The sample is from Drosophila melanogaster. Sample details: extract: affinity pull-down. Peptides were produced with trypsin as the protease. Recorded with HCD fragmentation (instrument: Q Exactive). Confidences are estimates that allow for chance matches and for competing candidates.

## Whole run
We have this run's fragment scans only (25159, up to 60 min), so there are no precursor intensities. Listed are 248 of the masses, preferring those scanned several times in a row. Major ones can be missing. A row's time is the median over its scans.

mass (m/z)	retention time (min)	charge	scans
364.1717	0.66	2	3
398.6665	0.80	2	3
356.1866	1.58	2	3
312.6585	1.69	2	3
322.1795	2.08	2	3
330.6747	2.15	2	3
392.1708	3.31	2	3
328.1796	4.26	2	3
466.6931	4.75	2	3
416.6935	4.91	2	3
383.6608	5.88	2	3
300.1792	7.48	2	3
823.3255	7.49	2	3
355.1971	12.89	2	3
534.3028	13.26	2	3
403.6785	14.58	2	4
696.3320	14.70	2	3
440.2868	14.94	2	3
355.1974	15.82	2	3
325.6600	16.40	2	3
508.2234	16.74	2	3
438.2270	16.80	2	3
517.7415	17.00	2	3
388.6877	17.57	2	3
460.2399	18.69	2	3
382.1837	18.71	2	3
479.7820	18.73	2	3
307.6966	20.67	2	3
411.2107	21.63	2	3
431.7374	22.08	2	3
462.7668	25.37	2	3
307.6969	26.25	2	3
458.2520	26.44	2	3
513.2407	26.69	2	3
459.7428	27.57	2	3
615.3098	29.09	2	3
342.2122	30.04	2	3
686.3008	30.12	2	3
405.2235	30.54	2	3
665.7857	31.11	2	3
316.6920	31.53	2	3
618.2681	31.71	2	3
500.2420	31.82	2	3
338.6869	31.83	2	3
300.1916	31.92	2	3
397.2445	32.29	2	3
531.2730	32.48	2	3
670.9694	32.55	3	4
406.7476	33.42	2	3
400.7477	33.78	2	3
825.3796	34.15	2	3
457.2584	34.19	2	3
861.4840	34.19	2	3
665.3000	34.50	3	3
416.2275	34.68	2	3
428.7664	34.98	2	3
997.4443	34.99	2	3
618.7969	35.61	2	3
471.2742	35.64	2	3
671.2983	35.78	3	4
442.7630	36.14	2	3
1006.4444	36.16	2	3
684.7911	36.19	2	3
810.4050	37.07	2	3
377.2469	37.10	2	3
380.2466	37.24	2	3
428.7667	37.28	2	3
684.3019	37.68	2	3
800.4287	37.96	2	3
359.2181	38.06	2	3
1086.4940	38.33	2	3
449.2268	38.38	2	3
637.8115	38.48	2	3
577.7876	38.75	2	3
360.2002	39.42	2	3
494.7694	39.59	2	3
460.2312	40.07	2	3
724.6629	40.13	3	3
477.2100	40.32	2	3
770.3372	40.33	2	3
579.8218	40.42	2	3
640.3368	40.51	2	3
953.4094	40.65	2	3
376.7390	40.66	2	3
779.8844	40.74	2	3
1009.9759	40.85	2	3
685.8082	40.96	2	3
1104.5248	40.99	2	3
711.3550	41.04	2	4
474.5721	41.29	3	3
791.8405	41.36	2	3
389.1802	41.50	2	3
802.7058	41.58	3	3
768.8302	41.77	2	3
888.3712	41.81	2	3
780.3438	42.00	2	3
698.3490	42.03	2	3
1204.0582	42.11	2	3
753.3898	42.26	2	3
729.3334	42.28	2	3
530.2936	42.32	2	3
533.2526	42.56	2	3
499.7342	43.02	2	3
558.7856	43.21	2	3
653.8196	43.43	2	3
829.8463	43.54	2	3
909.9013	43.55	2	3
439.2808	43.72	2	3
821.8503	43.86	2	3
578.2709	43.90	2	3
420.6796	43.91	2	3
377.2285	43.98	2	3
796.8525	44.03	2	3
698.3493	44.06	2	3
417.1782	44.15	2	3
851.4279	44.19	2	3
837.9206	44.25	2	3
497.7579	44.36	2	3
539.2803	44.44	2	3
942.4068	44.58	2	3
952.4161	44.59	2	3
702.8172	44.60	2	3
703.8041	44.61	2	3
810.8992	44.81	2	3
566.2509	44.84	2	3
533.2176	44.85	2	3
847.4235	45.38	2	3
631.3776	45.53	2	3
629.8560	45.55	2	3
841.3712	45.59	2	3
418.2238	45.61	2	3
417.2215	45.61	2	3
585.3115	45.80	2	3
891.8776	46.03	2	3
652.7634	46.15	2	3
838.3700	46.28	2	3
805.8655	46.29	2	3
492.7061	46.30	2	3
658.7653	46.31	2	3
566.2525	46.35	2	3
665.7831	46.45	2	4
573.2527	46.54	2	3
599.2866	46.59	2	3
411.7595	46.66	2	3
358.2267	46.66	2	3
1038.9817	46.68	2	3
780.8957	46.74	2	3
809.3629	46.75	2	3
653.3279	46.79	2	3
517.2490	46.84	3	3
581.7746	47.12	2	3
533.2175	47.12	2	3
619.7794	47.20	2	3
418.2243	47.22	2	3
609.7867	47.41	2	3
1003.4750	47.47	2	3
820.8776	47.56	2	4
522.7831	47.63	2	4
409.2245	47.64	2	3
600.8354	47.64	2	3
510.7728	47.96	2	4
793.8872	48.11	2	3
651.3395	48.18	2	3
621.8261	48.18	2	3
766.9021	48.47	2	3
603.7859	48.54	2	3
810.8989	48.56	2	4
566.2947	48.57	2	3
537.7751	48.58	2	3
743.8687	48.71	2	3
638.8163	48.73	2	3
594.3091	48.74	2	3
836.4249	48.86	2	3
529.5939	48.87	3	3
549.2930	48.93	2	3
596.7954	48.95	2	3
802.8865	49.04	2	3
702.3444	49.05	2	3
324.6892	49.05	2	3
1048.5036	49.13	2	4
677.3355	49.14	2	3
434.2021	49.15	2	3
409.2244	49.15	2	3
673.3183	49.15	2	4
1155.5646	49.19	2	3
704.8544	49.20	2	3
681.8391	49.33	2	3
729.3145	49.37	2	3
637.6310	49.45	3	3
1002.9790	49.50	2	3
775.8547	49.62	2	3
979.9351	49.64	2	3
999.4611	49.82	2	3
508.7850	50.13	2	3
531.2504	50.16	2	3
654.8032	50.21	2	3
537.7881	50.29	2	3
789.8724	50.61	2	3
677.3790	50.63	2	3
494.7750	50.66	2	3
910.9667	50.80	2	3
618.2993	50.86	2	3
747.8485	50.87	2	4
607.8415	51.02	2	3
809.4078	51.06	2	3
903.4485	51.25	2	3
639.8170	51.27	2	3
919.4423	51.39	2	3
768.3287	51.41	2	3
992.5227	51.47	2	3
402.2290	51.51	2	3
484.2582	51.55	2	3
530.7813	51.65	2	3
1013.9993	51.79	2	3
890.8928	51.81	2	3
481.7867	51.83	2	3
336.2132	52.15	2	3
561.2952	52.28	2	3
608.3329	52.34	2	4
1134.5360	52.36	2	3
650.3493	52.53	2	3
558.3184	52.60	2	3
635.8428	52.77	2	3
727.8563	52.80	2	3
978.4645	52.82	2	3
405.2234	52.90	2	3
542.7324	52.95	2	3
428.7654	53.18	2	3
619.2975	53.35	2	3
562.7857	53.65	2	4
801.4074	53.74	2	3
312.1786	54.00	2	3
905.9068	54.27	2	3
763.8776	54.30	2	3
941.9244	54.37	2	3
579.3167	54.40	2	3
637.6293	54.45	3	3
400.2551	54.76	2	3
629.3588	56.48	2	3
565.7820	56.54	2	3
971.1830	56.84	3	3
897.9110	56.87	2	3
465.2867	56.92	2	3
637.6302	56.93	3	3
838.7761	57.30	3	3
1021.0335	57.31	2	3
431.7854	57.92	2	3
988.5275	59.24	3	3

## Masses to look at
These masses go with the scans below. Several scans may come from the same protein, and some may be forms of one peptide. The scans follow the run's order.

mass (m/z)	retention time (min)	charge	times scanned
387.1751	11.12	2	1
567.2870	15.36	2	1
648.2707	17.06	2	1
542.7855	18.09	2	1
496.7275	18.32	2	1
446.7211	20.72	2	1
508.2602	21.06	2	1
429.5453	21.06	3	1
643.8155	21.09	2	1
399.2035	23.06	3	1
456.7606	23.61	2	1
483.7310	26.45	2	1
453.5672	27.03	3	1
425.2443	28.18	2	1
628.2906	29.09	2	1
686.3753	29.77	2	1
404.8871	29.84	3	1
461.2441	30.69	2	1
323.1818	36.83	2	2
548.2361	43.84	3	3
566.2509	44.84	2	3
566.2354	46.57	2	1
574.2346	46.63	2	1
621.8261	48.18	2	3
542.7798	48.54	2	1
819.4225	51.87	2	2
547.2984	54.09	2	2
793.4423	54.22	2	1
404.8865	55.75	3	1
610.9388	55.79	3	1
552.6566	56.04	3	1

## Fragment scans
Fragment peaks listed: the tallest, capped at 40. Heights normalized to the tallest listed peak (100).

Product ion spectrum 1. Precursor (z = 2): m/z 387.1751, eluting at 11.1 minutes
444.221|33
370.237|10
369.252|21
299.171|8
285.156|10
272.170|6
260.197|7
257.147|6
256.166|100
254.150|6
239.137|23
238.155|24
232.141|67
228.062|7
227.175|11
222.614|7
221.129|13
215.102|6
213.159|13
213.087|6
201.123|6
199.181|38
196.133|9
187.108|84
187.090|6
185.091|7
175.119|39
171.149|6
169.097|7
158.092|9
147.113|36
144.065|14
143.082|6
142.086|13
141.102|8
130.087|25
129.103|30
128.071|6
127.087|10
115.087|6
Fragment ions:
y1-NH3 158.092
y1 175.119
a2 187.108
b2 215.102
y4²⁺ 222.614
y2 232.141
y4 444.221
Rank 1: DVDPDGR
Estimated confidence: 0.90
From: dynamin GTPase (Drp1, Q8IHG0)

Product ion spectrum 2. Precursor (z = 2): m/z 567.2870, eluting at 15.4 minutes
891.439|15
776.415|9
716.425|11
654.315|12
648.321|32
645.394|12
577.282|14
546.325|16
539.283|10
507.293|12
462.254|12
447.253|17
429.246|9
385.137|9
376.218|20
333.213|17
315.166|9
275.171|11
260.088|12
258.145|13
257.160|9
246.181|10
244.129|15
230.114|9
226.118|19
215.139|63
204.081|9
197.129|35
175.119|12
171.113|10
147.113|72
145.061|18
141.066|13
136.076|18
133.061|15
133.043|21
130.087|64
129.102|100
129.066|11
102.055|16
Fragment ions:
a1 102.055
y1-H2O 129.102
y1-NH3 130.087
y1 147.113
a2 215.139
int DK 244.129
y2 246.181
int DKA 315.166
y3 333.213
y4 462.254
b5-H2O 539.283
y5 577.282
y6 648.321
b6-H2O 654.315
y7 776.415
y8 891.439
Rank 1: ELDKADESVK
Estimated confidence: 0.99
From: Small ribosomal subunit protein uS15m (bonsai, Q8WTC1)
Probable second peptide in the scan: SGDC[+57.0215]AVVATQK [z=2] - b2 145.061, b3 260.088, y2 275.171, y3 376.218, y4 447.253, y5 546.325, y6 645.394, y7 716.425

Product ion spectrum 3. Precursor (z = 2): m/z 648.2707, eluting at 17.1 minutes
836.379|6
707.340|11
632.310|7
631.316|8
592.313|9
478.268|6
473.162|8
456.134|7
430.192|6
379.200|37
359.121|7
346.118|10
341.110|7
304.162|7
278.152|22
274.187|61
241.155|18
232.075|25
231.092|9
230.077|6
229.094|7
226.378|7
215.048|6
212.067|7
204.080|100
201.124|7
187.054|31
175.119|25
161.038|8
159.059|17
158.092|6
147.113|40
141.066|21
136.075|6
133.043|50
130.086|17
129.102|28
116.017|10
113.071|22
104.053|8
Fragment ions:
immonium M 104.053
y1-H2O 129.102
y1-NH3 130.086
a1 133.043
y1 147.113
int VT 201.124
a2 204.080
int NN 229.094
int DN 230.077
b2 232.075
y2 278.152
int NED-H2O 341.110
b3 346.118
int NED 359.121
y3 379.200
int DNVT 430.192
int NNED 473.162
y4 478.268
y5 592.313
y6 707.340
y7 836.379
Rank 1: C[+57.0215]ANNEDNVTMK
Estimated confidence: 0.99
From: Proliferating cell nuclear antigen (PCNA, P17917)

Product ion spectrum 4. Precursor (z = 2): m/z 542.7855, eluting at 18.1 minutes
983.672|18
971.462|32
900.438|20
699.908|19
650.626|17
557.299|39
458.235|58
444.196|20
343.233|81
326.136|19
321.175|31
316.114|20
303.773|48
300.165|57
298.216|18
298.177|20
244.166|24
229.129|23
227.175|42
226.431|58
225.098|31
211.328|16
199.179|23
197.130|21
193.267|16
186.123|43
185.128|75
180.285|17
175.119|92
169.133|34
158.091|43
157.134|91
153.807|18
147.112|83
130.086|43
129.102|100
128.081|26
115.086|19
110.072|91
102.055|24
Fragment ions:
immonium E 102.055
immonium H 110.072
y1-H2O 129.102
y1-NH3 130.086
y1 147.112
a2 157.134
b2 185.128
int AED 316.114
y3 321.175
y4 458.235
y5 557.299
y8 900.438
y9 971.462
Rank 1: IAEDVVHSSK
Estimated confidence: 0.99
From: isoleucine--tRNA ligase (CG5414-RA, C4XVL0)

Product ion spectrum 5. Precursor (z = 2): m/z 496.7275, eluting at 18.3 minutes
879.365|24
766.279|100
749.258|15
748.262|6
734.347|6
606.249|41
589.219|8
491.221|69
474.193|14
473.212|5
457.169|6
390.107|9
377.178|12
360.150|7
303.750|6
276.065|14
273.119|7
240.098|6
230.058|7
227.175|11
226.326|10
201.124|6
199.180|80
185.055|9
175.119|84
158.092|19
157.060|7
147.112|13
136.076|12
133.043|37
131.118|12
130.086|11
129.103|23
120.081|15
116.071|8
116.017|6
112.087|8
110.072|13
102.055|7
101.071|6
Fragment ions:
immonium R-NH3 112.087
immonium C(cam) 133.043
y1-NH3 158.092
y1 175.119
a2 199.180
b2 227.175
y2-NH3 273.119
int C[+57.0215]D 276.065
y3-NH3 360.150
y3 377.178
int C[+57.0215]DN 390.107
y4-H2O 473.212
y4-NH3 474.193
y4 491.221
y5-NH3 589.219
y5 606.249
y6-H2O 748.262
y6-NH3 749.258
y6 766.279
y7 879.365
Rank 1: LLC[+57.0215]DNSDR
Estimated confidence: 0.99
From: Chorion peroxidase (Pxt, Q9VEG6)

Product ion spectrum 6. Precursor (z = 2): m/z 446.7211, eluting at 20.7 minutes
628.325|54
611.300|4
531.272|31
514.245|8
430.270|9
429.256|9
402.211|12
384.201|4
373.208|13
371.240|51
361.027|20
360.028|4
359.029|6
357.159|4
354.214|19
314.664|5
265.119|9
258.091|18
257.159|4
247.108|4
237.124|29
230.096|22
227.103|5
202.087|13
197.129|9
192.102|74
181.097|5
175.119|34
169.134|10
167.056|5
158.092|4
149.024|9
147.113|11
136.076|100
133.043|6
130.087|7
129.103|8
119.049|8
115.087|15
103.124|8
Fragment ions:
immonium C(cam) 133.043
immonium Y 136.076
y1-NH3 158.092
int PV-CO 169.134
y1 175.119
int PV 197.129
int PC[+57.0215]-CO 230.096
a2 237.124
b2-H2O 247.108
y2-NH3 257.159
int PC[+57.0215] 258.091
b2 265.119
y5²⁺ 314.664
y3-NH3 354.214
int C[+57.0215]PV 357.159
y3 371.240
y4-NH3 514.245
y4 531.272
y5-NH3 611.300
y5 628.325
Rank 1: YTPC[+57.0215]PVR
Estimated confidence: 0.95
From: RE56164p (Npc2g, Q8IGP0)

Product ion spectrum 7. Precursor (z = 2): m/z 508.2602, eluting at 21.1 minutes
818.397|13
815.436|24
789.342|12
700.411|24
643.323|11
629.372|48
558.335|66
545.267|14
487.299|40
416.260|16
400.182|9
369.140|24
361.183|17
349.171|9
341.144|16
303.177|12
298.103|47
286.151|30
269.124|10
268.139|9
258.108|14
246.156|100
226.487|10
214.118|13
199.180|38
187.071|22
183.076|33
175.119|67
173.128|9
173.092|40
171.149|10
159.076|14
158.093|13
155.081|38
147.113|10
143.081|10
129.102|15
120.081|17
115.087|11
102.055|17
Fragment ions:
a1 102.055
int AA-CO 115.087
int AA 143.081
y1-NH3 158.093
int AD-CO 159.076
a2 173.092
y1 175.119
b2-H2O 183.076
int AD 187.071
int AAA 214.118
int ADA 258.108
y2-NH3 286.151
b3-H2O 298.103
y2 303.177
b4-H2O 369.140
y3 416.260
y4 487.299
y5 558.335
y6 629.372
y7 700.411
y8 815.436
Rank 1: EADAAAAIQR
Estimated confidence: 0.99
From: Large ribosomal subunit protein mL64 (CRIF, Q9VP13)

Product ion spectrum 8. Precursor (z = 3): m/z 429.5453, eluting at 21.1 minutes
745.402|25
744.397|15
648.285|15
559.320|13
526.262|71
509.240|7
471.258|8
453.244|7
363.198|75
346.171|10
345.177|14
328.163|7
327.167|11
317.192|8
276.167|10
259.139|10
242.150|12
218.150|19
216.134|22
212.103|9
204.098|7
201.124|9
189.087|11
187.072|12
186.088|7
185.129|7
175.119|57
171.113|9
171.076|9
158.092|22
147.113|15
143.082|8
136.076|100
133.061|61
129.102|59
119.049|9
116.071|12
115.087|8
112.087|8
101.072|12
Fragment ions:
immonium R-NH3 112.087
immonium Y 136.076
y1-NH3 158.092
int ST-H2O 171.076
y1 175.119
int ST 189.087
b2 216.134
y2-NH3 259.139
y2 276.167
b3-H2O 327.167
b3 345.177
y3-NH3 346.171
y3 363.198
y4-NH3 509.240
y4 526.262
b6 648.285
Rank 1: SKESTDIYSTR
Estimated confidence: 0.99
From: Probable 26S proteasome non-ATPase regulatory subunit 3 (Rpn3, P25161)

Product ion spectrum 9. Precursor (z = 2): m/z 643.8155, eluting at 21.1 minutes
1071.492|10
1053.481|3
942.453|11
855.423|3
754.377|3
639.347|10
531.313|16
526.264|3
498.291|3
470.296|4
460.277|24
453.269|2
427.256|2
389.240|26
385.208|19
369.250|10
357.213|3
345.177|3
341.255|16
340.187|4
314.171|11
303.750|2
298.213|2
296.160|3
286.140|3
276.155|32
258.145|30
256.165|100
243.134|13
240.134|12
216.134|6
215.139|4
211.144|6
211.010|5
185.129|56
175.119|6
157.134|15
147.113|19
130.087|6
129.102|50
Same neutral mass as scan 8, in a different charge state and at about the same time. Recurring here: scan 8's b2, b3, y1 and y4.
Fragment ions:
y1 175.119
b2 216.134
b3 345.177
y4 526.264
y5 639.347
y6 754.377
y7 855.423
y8 942.453
y9-H2O 1053.481
y9 1071.492
Rank 1: SKESTDIYSTR
Estimated confidence: 0.90
From: Probable 26S proteasome non-ATPase regulatory subunit 3 (Rpn3, P25161)

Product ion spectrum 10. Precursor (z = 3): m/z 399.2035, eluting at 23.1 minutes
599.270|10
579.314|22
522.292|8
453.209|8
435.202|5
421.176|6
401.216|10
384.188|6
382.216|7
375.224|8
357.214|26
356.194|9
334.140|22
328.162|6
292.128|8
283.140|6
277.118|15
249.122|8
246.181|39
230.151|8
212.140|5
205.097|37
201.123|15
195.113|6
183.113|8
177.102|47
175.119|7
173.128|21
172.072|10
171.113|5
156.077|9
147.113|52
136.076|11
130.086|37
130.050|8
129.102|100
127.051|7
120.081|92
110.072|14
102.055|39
Fragment ions:
immonium E 102.055
immonium F 120.081
y1-H2O 129.102
y1-NH3 130.086
y1 147.113
int GN 172.072
int GF-CO 177.102
int GF 205.097
b2-H2O 212.140
b2 230.151
y2 246.181
int FE-CO 249.122
int FE 277.118
int SGF 292.128
int GFE 334.140
y3-H2O 357.214
y3 375.224
b4-NH3 384.188
b4 401.216
y4 522.292
y5 579.314
Rank 1: TKGNESGFEVK
Estimated confidence: 0.99
From: GH01576p (msk, Q86NK4)

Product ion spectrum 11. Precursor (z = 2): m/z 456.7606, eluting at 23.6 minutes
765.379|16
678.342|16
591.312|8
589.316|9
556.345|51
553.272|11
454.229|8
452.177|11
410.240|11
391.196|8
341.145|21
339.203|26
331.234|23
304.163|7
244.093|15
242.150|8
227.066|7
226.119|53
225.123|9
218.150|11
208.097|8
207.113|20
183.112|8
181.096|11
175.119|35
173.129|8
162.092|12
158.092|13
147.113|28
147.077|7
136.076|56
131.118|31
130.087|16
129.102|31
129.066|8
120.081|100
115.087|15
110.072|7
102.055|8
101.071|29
Fragment ions:
immonium Q 101.071
y1-H2O 129.102
y1-NH3 130.087
y1 147.113
y2 218.150
b2-NH3 225.123
b2 242.150
y3 331.234
int PQL 339.203
int QDP 341.145
int PQLA 410.240
b4 454.229
y5 556.345
b6-NH3 678.342
Rank 1: IQDPQLAK
Estimated confidence: 0.99
From: Hulk, isoform F (hlk, E1JGY6)

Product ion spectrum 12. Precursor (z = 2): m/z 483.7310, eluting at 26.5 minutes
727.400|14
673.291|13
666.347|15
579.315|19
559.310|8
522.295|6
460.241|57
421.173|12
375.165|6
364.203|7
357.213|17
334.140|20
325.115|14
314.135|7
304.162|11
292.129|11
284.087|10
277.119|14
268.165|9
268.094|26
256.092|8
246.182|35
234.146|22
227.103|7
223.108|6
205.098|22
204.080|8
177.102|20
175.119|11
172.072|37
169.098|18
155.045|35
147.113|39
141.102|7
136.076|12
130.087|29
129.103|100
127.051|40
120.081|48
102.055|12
Against scan 10, this peptide measures about 229.14 Da lighter. The peaks in common include scan 10's y1, y2, y4 and y5. Moved by the same mass: that scan's b4 to 172.072 (b2 here).
Fragment ions:
immonium E 102.055
immonium F 120.081
y1-H2O 129.103
y1-NH3 130.087
y1 147.113
b2-NH3 155.045
b2 172.072
y2 246.182
b3-NH3 284.087
int SGF 292.129
int GFE 334.140
y3-H2O 357.213
int ESGF 421.173
y4 522.295
y5 579.315
y6 666.347
Rank 1: GNESGFEVK
Estimated confidence: 0.99
From: GH01576p (msk, Q86NK4)

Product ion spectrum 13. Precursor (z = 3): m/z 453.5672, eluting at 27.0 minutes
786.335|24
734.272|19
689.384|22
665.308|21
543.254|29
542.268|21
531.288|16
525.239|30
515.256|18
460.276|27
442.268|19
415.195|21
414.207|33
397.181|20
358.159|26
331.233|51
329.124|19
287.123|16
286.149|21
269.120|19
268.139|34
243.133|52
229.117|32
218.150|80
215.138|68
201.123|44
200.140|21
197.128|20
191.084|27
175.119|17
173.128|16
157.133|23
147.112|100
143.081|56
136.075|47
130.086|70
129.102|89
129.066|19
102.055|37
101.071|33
Fragment ions:
immonium Q 101.071
a1 102.055
y1-H2O 129.102
y1-NH3 130.086
y1 147.112
y2-H2O 200.140
y2-NH3 201.123
int LE-CO 215.138
y2 218.150
int DL 229.117
int LE 243.133
b2-H2O 268.139
b2-NH3 269.120
b2 286.149
y3 331.233
int DLE 358.159
b3-H2O 397.181
int REQ 414.207
b3 415.195
y4-H2O 442.268
y4 460.276
a4 515.256
b4-H2O 525.239
int REQQ 542.268
b4 543.254
b6 786.335
Rank 1: EREQQDLELAK
Estimated confidence: 0.99
From: Probable 26S proteasome non-ATPase regulatory subunit 3 (Rpn3, P25161)

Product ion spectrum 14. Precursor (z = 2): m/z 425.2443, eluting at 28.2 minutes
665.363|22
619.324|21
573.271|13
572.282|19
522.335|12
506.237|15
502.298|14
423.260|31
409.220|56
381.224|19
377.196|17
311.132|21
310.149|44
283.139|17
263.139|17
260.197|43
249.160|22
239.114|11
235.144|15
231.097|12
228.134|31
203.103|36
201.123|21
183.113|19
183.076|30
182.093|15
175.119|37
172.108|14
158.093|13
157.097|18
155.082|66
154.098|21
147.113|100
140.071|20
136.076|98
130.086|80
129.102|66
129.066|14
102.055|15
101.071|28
Fragment ions:
a1 101.071
int AG 129.066
y1-H2O 129.102
y1-NH3 130.086
immonium Y 136.076
y1 147.113
a2 172.108
b2-H2O 182.093
b2-NH3 183.076
int GAV 228.134
int VY-CO 235.144
b3-H2O 239.114
y2 260.197
int VY 263.139
b4-H2O 310.149
b4-NH3 311.132
b5-H2O 409.220
y3 423.260
y4 522.335
b6-H2O 572.282
b6-NH3 573.271
Rank 1: QAGAVYLK
Estimated confidence: 0.99
From: GH01576p (msk, Q86NK4)

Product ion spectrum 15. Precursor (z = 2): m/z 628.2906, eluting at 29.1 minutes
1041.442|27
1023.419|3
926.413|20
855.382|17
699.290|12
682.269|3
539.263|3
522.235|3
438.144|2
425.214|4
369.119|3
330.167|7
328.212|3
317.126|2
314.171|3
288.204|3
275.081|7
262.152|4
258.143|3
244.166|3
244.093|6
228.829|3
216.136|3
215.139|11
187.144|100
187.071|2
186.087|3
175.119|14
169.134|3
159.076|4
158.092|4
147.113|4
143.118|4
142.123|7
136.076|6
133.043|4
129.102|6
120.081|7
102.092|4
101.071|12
Fragment ions:
immonium C(cam) 133.043
immonium Y 136.076
y1-NH3 158.092
int DA-CO 159.076
y1 175.119
int DA 187.071
a2 187.144
b2 215.139
int DAG 244.093
y2 262.152
int C[+57.0215]N 275.081
int GVC[+57.0215] 317.126
b3 330.167
y3 425.214
int C[+57.0215]NY 438.144
y4-NH3 522.235
y4 539.263
y5-NH3 682.269
y5 699.290
y7 855.382
y8 926.413
y9 1041.442
Rank 1: TIDAGVC[+57.0215]NYSR
Estimated confidence: 0.99
From: Fragile X messenger ribonucleoprotein 1 homolog (Fmr1, Q9NFU0)

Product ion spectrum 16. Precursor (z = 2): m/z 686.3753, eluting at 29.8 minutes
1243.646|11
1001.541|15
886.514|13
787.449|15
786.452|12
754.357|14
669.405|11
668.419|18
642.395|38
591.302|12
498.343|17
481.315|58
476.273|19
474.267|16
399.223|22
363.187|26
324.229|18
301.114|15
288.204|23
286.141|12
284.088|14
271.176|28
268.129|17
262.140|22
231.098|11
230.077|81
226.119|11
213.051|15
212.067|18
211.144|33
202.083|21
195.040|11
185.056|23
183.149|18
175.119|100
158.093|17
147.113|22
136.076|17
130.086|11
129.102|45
Fragment ions:
y1-NH3 158.093
y1 175.119
b2-NH3 226.119
y2-NH3 271.176
int DVA 286.141
y2 288.204
y7 786.452
y7 M+1 787.449
Rank 1: KNQDVAAVQEIR at M+1
Estimated confidence: 0.80
From: Probable 26S proteasome non-ATPase regulatory subunit 3 (Rpn3, P25161), if the peptide is right

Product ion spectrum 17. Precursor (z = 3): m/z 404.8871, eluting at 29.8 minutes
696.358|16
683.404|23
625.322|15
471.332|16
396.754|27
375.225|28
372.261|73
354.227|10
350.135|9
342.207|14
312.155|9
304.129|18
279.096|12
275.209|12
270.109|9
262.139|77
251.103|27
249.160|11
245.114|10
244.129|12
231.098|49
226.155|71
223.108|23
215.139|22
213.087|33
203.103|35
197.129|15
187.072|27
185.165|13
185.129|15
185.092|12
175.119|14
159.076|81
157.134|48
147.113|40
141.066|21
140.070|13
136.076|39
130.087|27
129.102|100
Fragment ions:
y1-H2O 129.102
y1-NH3 130.087
y1 147.113
a2 159.076
b2 187.072
b3-H2O 270.109
y2 275.209
int PDV 312.155
y6²⁺ 342.207
y3 372.261
y4 471.332
y6 683.404
Rank 1: DATELPDVPKK
Estimated confidence: 0.99
From: Probable 26S proteasome non-ATPase regulatory subunit 3 (Rpn3, P25161)

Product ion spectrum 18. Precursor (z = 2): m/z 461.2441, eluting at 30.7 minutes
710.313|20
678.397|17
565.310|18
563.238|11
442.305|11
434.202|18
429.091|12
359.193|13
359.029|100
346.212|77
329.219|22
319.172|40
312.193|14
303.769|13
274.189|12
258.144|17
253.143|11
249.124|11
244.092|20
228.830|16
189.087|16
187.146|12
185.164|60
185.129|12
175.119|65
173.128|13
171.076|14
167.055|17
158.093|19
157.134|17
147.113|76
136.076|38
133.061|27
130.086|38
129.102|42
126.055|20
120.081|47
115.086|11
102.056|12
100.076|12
Fragment ions:
immonium Y 136.076
y1-NH3 158.093
y1 175.119
b2 244.092
y2 274.189
y4 565.310
y5 678.397
Rank 1: DQLYQVR
Estimated confidence: 0.95
From: Uncharacterized protein, isoform C (Dmel\CG9784, M9PHS8)

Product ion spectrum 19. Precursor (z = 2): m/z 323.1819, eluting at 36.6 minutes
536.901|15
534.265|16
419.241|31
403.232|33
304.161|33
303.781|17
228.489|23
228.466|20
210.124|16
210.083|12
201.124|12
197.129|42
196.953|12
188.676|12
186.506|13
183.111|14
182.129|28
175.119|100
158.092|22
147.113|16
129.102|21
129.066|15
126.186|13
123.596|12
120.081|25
Fragment ions: no ion series assigned
Rank 1: unidentified

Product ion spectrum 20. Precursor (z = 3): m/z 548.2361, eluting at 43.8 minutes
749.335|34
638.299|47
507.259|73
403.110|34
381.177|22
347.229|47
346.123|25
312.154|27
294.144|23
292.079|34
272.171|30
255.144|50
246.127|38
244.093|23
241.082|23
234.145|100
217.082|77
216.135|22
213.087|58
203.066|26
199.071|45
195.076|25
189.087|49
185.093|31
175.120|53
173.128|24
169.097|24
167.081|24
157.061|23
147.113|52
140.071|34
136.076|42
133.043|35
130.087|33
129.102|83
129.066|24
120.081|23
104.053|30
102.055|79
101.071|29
Fragment ions:
immonium Q 101.071
a1 102.055
immonium M 104.053
y1-H2O 129.102
y1-NH3 130.087
immonium C(cam) 133.043
y1 147.113
b2-H2O 213.087
y2-H2O 216.135
y2 234.145
b3-H2O 312.154
int SEE 346.123
y3 347.229
y4 507.259
y5 638.299
y6-NH3 749.335
Rank 1: ETVSEESDQMC[+57.0215]LSK
Estimated confidence: 0.90
From: Eukaryotic translation elongation factor 2 (eEF2, P13060)

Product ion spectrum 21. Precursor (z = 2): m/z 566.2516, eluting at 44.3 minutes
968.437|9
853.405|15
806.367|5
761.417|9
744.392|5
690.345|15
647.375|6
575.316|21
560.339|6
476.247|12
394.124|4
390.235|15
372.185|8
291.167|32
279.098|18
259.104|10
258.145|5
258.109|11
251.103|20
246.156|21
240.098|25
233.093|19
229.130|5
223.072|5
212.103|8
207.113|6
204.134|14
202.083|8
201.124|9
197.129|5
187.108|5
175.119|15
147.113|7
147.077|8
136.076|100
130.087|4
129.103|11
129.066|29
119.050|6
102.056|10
Fragment ions:
immonium E 102.056
immonium Y 136.076
y1 175.119
int VT 201.124
y2-NH3 229.130
y2 246.156
a2 251.103
b2 279.098
int DYD 394.124
y4 476.247
y5 575.316
y6 690.345
y7 853.405
y8 968.437
Rank 1: YDYDVTEAR
Estimated confidence: 0.99
From: Eukaryotic translation elongation factor 2 (eEF2, P13060)
Probable second peptide in the scan: EQINSGLVSGK [z=2] - y1 147.113, y2 204.134, b2 258.109, y3 291.167, y4 390.235, y6 560.339, y7 647.375, y8 761.417

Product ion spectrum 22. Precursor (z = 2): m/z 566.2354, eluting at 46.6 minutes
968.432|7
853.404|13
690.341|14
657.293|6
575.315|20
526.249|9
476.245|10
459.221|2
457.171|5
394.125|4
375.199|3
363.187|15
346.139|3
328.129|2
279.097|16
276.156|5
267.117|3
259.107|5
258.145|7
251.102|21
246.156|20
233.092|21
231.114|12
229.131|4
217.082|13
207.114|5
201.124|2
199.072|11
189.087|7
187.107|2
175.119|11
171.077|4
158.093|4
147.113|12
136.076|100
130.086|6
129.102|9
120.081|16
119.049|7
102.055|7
Fragment ions:
immonium E 102.055
immonium F 120.081
y1-H2O 129.102
y1-NH3 130.086
immonium Y 136.076
y1 147.113
int SE-CO 189.087
int SE-H2O 199.072
int SE 217.082
a2 231.114
int YS-H2O 233.092
int YS 251.102
y2-H2O 258.145
b2 259.107
y2 276.156
b3-H2O 328.129
b3 346.139
y3 363.187
b4-H2O 457.171
y4 526.249
y5 657.293
Rank 1: [-17.0265]-QFSEMYSEK
Estimated confidence: 0.99
From: Eukaryotic translation elongation factor 2 (eEF2, P13060)
Probable second peptide in the scan: YDYDVTEAR [z=2] - y1 175.119, y2 246.156, b2 279.097, y3 375.199, y4 476.245, y5 575.315, y6 690.341, y7 853.404, y8 968.432

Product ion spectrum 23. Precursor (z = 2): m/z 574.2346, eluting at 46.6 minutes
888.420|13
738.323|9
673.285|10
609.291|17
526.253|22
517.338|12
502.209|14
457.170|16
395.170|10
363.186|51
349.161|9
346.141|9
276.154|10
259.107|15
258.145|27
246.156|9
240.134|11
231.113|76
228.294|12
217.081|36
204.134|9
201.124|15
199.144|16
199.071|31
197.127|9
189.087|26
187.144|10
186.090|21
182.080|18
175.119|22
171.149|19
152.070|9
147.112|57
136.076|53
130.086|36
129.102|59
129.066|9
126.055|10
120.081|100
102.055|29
Against scan 22, this peptide measures about 16.00 Da heavier. Recurring here: scan 22's b2, b3, y1, y2, y3 and y4. Shifted by that mass: scan 22's y5 to 673.285.
Fragment ions:
immonium E 102.055
immonium F 120.081
y1-H2O 129.102
y1-NH3 130.086
immonium Y 136.076
y1 147.112
int SE-CO 189.087
int SE-H2O 199.071
int SE 217.081
a2 231.113
y2-H2O 258.145
b2 259.107
y2 276.154
b3 346.141
y3 363.186
b4-H2O 457.170
y4 526.253
y5-CH4SO 609.291
y5 673.285
Rank 1: [-17.0265]-QFSEM[+15.9949]YSEK
Estimated confidence: 0.99
From: Eukaryotic translation elongation factor 2 (eEF2, P13060)

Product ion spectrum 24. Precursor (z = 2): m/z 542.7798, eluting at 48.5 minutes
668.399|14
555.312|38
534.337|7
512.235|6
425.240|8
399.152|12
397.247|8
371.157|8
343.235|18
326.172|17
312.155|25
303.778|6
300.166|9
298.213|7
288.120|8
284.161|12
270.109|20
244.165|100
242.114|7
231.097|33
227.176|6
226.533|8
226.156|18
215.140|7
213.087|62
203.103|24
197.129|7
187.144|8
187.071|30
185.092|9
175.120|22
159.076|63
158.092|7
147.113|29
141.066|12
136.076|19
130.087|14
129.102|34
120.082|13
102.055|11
Relative to scan 17, this peptide measures about 128.09 Da lighter. Shared peaks include scan 17's b2 and y1. Shifted by that mass: scan 17's y3 to 244.165 (y2 here), y4 to 343.235 (y3 here), y6 to 555.312 (y5 here).
Fragment ions:
immonium E 102.055
y1-H2O 129.102
y1-NH3 130.087
y1 147.113
a2 159.076
int PD-CO 185.092
b2 187.071
int VP 197.129
int TE-CO 203.103
int PD 213.087
y2-H2O 226.156
int TE 231.097
y2 244.165
b3-H2O 270.109
b3 288.120
int PDV 312.155
int LPD 326.172
y3 343.235
b4-H2O 399.152
int LPDV 425.240
b5-H2O 512.235
y5 555.312
y6 668.399
Rank 1: DATELPDVPK
Estimated confidence: 0.99
From: Probable 26S proteasome non-ATPase regulatory subunit 3 (Rpn3, P25161)

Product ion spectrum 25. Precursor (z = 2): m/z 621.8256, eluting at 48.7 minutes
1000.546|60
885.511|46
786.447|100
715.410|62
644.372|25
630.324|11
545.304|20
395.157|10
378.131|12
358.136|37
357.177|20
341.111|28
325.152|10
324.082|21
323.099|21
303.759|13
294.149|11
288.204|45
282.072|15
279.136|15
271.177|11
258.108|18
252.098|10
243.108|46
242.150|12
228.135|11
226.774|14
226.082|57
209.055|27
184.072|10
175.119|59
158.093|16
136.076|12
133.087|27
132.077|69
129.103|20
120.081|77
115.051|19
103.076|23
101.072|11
Fragment ions:
immonium Q 101.072
y1-NH3 158.093
y1 175.119
b2-NH3 226.082
int VQ 228.135
int VAA 242.150
b2 243.108
int QE 258.108
y2-NH3 271.177
y2 288.204
b3-NH3 341.111
int VQE 357.177
b3 358.136
y4 545.304
y5 644.372
y6 715.410
y7 786.447
y8 885.511
y9 1000.546
Rank 1: NQDVAAVQEIR
Estimated confidence: 0.99
From: Probable 26S proteasome non-ATPase regulatory subunit 3 (Rpn3, P25161)

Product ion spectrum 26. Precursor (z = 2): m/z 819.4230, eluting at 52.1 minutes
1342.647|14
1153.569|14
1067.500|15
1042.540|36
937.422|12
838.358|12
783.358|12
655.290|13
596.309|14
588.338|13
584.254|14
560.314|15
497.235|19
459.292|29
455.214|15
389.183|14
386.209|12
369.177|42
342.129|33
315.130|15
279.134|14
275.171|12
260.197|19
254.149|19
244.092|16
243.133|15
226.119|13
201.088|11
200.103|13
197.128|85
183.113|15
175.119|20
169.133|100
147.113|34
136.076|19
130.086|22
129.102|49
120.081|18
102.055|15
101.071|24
Fragment ions:
immonium Q 101.071
immonium E 102.055
y1-H2O 129.102
y1-NH3 130.086
y1 147.113
a2 169.133
b2 197.128
int AQ 200.103
int EA 201.088
int QP 226.119
int IE 243.133
int DQ 244.092
int PVG 254.149
y2 260.197
int PED 342.129
int PVGD 369.177
int PEDI 455.214
y4 459.292
int PVGDQ 497.235
int PEDIE 584.254
y5 588.338
b6 596.309
int PEDIEA 655.290
b9 937.422
y9 1042.540
y10-NH3 1153.569
y12 1342.647
Rank 1: VPVGDQPEDIEAQIK
Estimated confidence: 0.99
From: dynamin GTPase (Drp1, Q8IHG0)

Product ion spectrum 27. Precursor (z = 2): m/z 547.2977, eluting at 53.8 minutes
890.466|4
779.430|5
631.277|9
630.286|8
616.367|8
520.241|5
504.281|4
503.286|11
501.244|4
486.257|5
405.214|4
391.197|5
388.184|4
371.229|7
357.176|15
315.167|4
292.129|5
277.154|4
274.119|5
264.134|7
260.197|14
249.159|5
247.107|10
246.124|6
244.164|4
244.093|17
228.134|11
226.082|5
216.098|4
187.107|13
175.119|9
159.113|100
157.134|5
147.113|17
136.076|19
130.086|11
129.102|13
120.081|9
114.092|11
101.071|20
Fragment ions:
immonium Q 101.071
y1-H2O 129.102
y1-NH3 130.086
immonium Y 136.076
y1 147.113
a2 159.113
b2 187.107
int NE-CO 216.098
int NE-H2O 226.082
int VQ 228.134
int NE 244.093
int YL-CO 249.159
y2 260.197
int QY-CO 264.134
int YL 277.154
int QY 292.129
b3 315.167
int LNE 357.176
y3-H2O 371.229
int VQY 391.197
int QYL 405.214
y4-NH3 486.257
y4 503.286
int VQYL 504.281
int YLNE 520.241
y5 616.367
y6 779.430
y7-NH3 890.466
Rank 1: SVQYLNEIK
Estimated confidence: 0.99
From: Eukaryotic translation elongation factor 2 (eEF2, P13060)

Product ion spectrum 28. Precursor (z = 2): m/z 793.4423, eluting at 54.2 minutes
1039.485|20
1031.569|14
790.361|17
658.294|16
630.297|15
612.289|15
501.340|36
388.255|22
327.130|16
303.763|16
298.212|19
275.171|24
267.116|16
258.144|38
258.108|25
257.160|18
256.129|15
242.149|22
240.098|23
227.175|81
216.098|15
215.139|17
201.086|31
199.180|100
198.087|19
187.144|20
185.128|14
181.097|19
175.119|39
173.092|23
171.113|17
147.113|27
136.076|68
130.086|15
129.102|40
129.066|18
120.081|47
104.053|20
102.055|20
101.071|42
Fragment ions:
immonium Q 101.071
immonium E 102.055
y1-H2O 129.102
y1-NH3 130.086
y1 147.113
a2 199.180
b2 227.175
y2-H2O 257.160
y2-NH3 258.144
y2 275.171
b3 298.212
y3 388.255
y4 501.340
y9 1031.569
Rank 1: LLAEQSEQSVLLQK
Estimated confidence: 0.99
From: GH01576p (msk, Q86NK4)

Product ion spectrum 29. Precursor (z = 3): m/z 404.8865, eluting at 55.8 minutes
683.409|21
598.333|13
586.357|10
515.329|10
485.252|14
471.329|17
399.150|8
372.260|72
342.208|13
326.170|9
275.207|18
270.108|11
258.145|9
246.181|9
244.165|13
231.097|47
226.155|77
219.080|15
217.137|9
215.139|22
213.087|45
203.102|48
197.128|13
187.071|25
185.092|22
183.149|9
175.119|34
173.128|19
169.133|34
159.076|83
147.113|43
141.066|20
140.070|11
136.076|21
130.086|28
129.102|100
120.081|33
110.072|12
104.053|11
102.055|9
Same precursor as scan 17, but 26 min later. Recurring here: that scan's b2, y1, y2, y3, y4, y6 and y6²⁺.
Fragment ions:
immonium E 102.055
y1-H2O 129.102
y1-NH3 130.086
y1 147.113
a2 159.076
b2 187.071
b3-H2O 270.108
y2 275.207
int LPD 326.170
y6²⁺ 342.208
y3 372.260
b4-H2O 399.150
y4 471.329
y5 586.357
y6 683.409
Rank 1: DATELPDVPKK
Estimated confidence: 0.99
From: Probable 26S proteasome non-ATPase regulatory subunit 3 (Rpn3, P25161)

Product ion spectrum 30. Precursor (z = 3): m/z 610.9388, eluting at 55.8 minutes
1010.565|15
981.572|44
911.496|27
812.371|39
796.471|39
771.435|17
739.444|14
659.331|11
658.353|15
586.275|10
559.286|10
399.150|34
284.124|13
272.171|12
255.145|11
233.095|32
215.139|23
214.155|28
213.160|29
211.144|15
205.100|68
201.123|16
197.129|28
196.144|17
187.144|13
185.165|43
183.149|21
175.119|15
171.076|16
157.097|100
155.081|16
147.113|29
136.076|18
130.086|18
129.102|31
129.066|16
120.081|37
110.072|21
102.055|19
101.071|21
Fragment ions:
immonium E 102.055
immonium H 110.072
y1-H2O 129.102
y1-NH3 130.086
y1 147.113
y2-NH3 201.123
a2 205.100
b2 233.095
int PGE 284.124
int PGED 399.150
y5 586.275
y7 812.371
Rank 1: TMLTSSPGEDPEC[+57.0215]HAAK
Estimated confidence: 0.90
From: GH01576p (msk, Q86NK4)
Probable second peptide in the scan: VLVDGPLTGVPR [z=2] - y1 175.119, b2 213.160, y2 272.171, y7 739.444, y8 796.471, y9 911.496, y10 1010.565

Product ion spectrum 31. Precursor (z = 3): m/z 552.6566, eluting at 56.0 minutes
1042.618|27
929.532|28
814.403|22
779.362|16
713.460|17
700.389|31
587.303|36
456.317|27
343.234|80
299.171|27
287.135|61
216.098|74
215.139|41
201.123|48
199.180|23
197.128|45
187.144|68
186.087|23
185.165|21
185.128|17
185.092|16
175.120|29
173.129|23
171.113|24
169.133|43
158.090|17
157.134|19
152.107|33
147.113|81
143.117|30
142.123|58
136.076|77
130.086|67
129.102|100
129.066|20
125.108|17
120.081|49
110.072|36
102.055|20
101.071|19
Fragment ions:
immonium E 102.055
y1-H2O 129.102
y1-NH3 130.086
y1 147.113
a2 187.144
b2-H2O 197.128
b2 215.139
int TNA 287.135
int NAL 299.171
y3 343.234
y4 456.317
y6 713.460
y8 929.532
y9 1042.618
Rank 1: LTTNALLTDKELPVK
Estimated confidence: 0.99
From: GH01576p (msk, Q86NK4)

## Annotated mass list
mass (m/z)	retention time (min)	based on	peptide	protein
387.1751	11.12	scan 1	DVDPDGR	Drp1
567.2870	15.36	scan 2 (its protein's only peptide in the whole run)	ELDKADESVK	bonsai (rests on one peptide)
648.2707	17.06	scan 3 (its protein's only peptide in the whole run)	C[+57.0215]ANNEDNVTMK	PCNA (rests on one peptide)
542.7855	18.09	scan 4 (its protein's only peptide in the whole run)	IAEDVVHSSK	isoleucine--tRNA ligase (C4XVL0) (rests on one peptide)
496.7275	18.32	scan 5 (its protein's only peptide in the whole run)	LLC[+57.0215]DNSDR	Pxt (rests on one peptide)
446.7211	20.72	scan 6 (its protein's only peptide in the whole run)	YTPC[+57.0215]PVR	Npc2g (rests on one peptide)
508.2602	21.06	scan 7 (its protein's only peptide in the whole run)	EADAAAAIQR	CRIF (rests on one peptide)
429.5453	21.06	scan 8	SKESTDIYSTR	Rpn3
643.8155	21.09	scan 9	SKESTDIYSTR	Rpn3
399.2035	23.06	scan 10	TKGNESGFEVK	msk
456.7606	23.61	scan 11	IQDPQLAK	hlk
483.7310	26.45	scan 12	GNESGFEVK	msk
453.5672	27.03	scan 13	EREQQDLELAK	Rpn3
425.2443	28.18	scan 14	QAGAVYLK	msk
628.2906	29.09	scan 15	TIDAGVC[+57.0215]NYSR	Fmr1
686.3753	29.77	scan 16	KNQDVAAVQEIR at M+1 (uncertain)	Rpn3, if the peptide is right
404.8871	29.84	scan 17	DATELPDVPKK	Rpn3
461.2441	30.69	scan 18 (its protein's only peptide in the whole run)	DQLYQVR	Uncharacterized protein, isoform C (M9PHS8) (rests on one peptide)
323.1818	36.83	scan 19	no label	-
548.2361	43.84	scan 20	ETVSEESDQMC[+57.0215]LSK	eEF2
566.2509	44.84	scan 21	YDYDVTEAR	eEF2
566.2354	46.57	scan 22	[-17.0265]-QFSEMYSEK	eEF2
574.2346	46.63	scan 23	[-17.0265]-QFSEM[+15.9949]YSEK	eEF2
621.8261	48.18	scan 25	NQDVAAVQEIR	Rpn3
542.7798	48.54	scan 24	DATELPDVPK	Rpn3
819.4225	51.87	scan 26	VPVGDQPEDIEAQIK	Drp1
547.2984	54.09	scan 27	SVQYLNEIK	eEF2
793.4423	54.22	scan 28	LLAEQSEQSVLLQK	msk
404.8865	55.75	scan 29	DATELPDVPKK	Rpn3
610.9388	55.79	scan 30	TMLTSSPGEDPEC[+57.0215]HAAK	msk
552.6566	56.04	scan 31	LTTNALLTDKELPVK	msk

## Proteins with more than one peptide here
- Scans 1 and 26: 2 peptides of dynamin GTPase (Drp1, Q8IHG0). These scans cover residues 152-166 and 201-207 of its 735 residues.
- Scans 8, 9, 13, 17, 24, 25 and 29: 5 peptides of Probable 26S proteasome non-ATPase regulatory subunit 3 (Rpn3, P25161). These scans cover residues 29-39, 103-113, 421-431 and 474-484 of its 494 residues. Scan 16 may belong here too.
- Scans 10, 12, 14, 28, 30 and 31: 6 peptides of GH01576p (msk, Q86NK4). These scans cover residues 56-63, 190-203, 502-516, 723-739 and 921-931 of its 1049 residues.
- Scans 20, 21, 22, 23 and 27: 4 peptides of Eukaryotic translation elongation factor 2 (eEF2, P13060). These scans cover residues 230-238, 567-580, 625-633 and 654-662 of its 844 residues.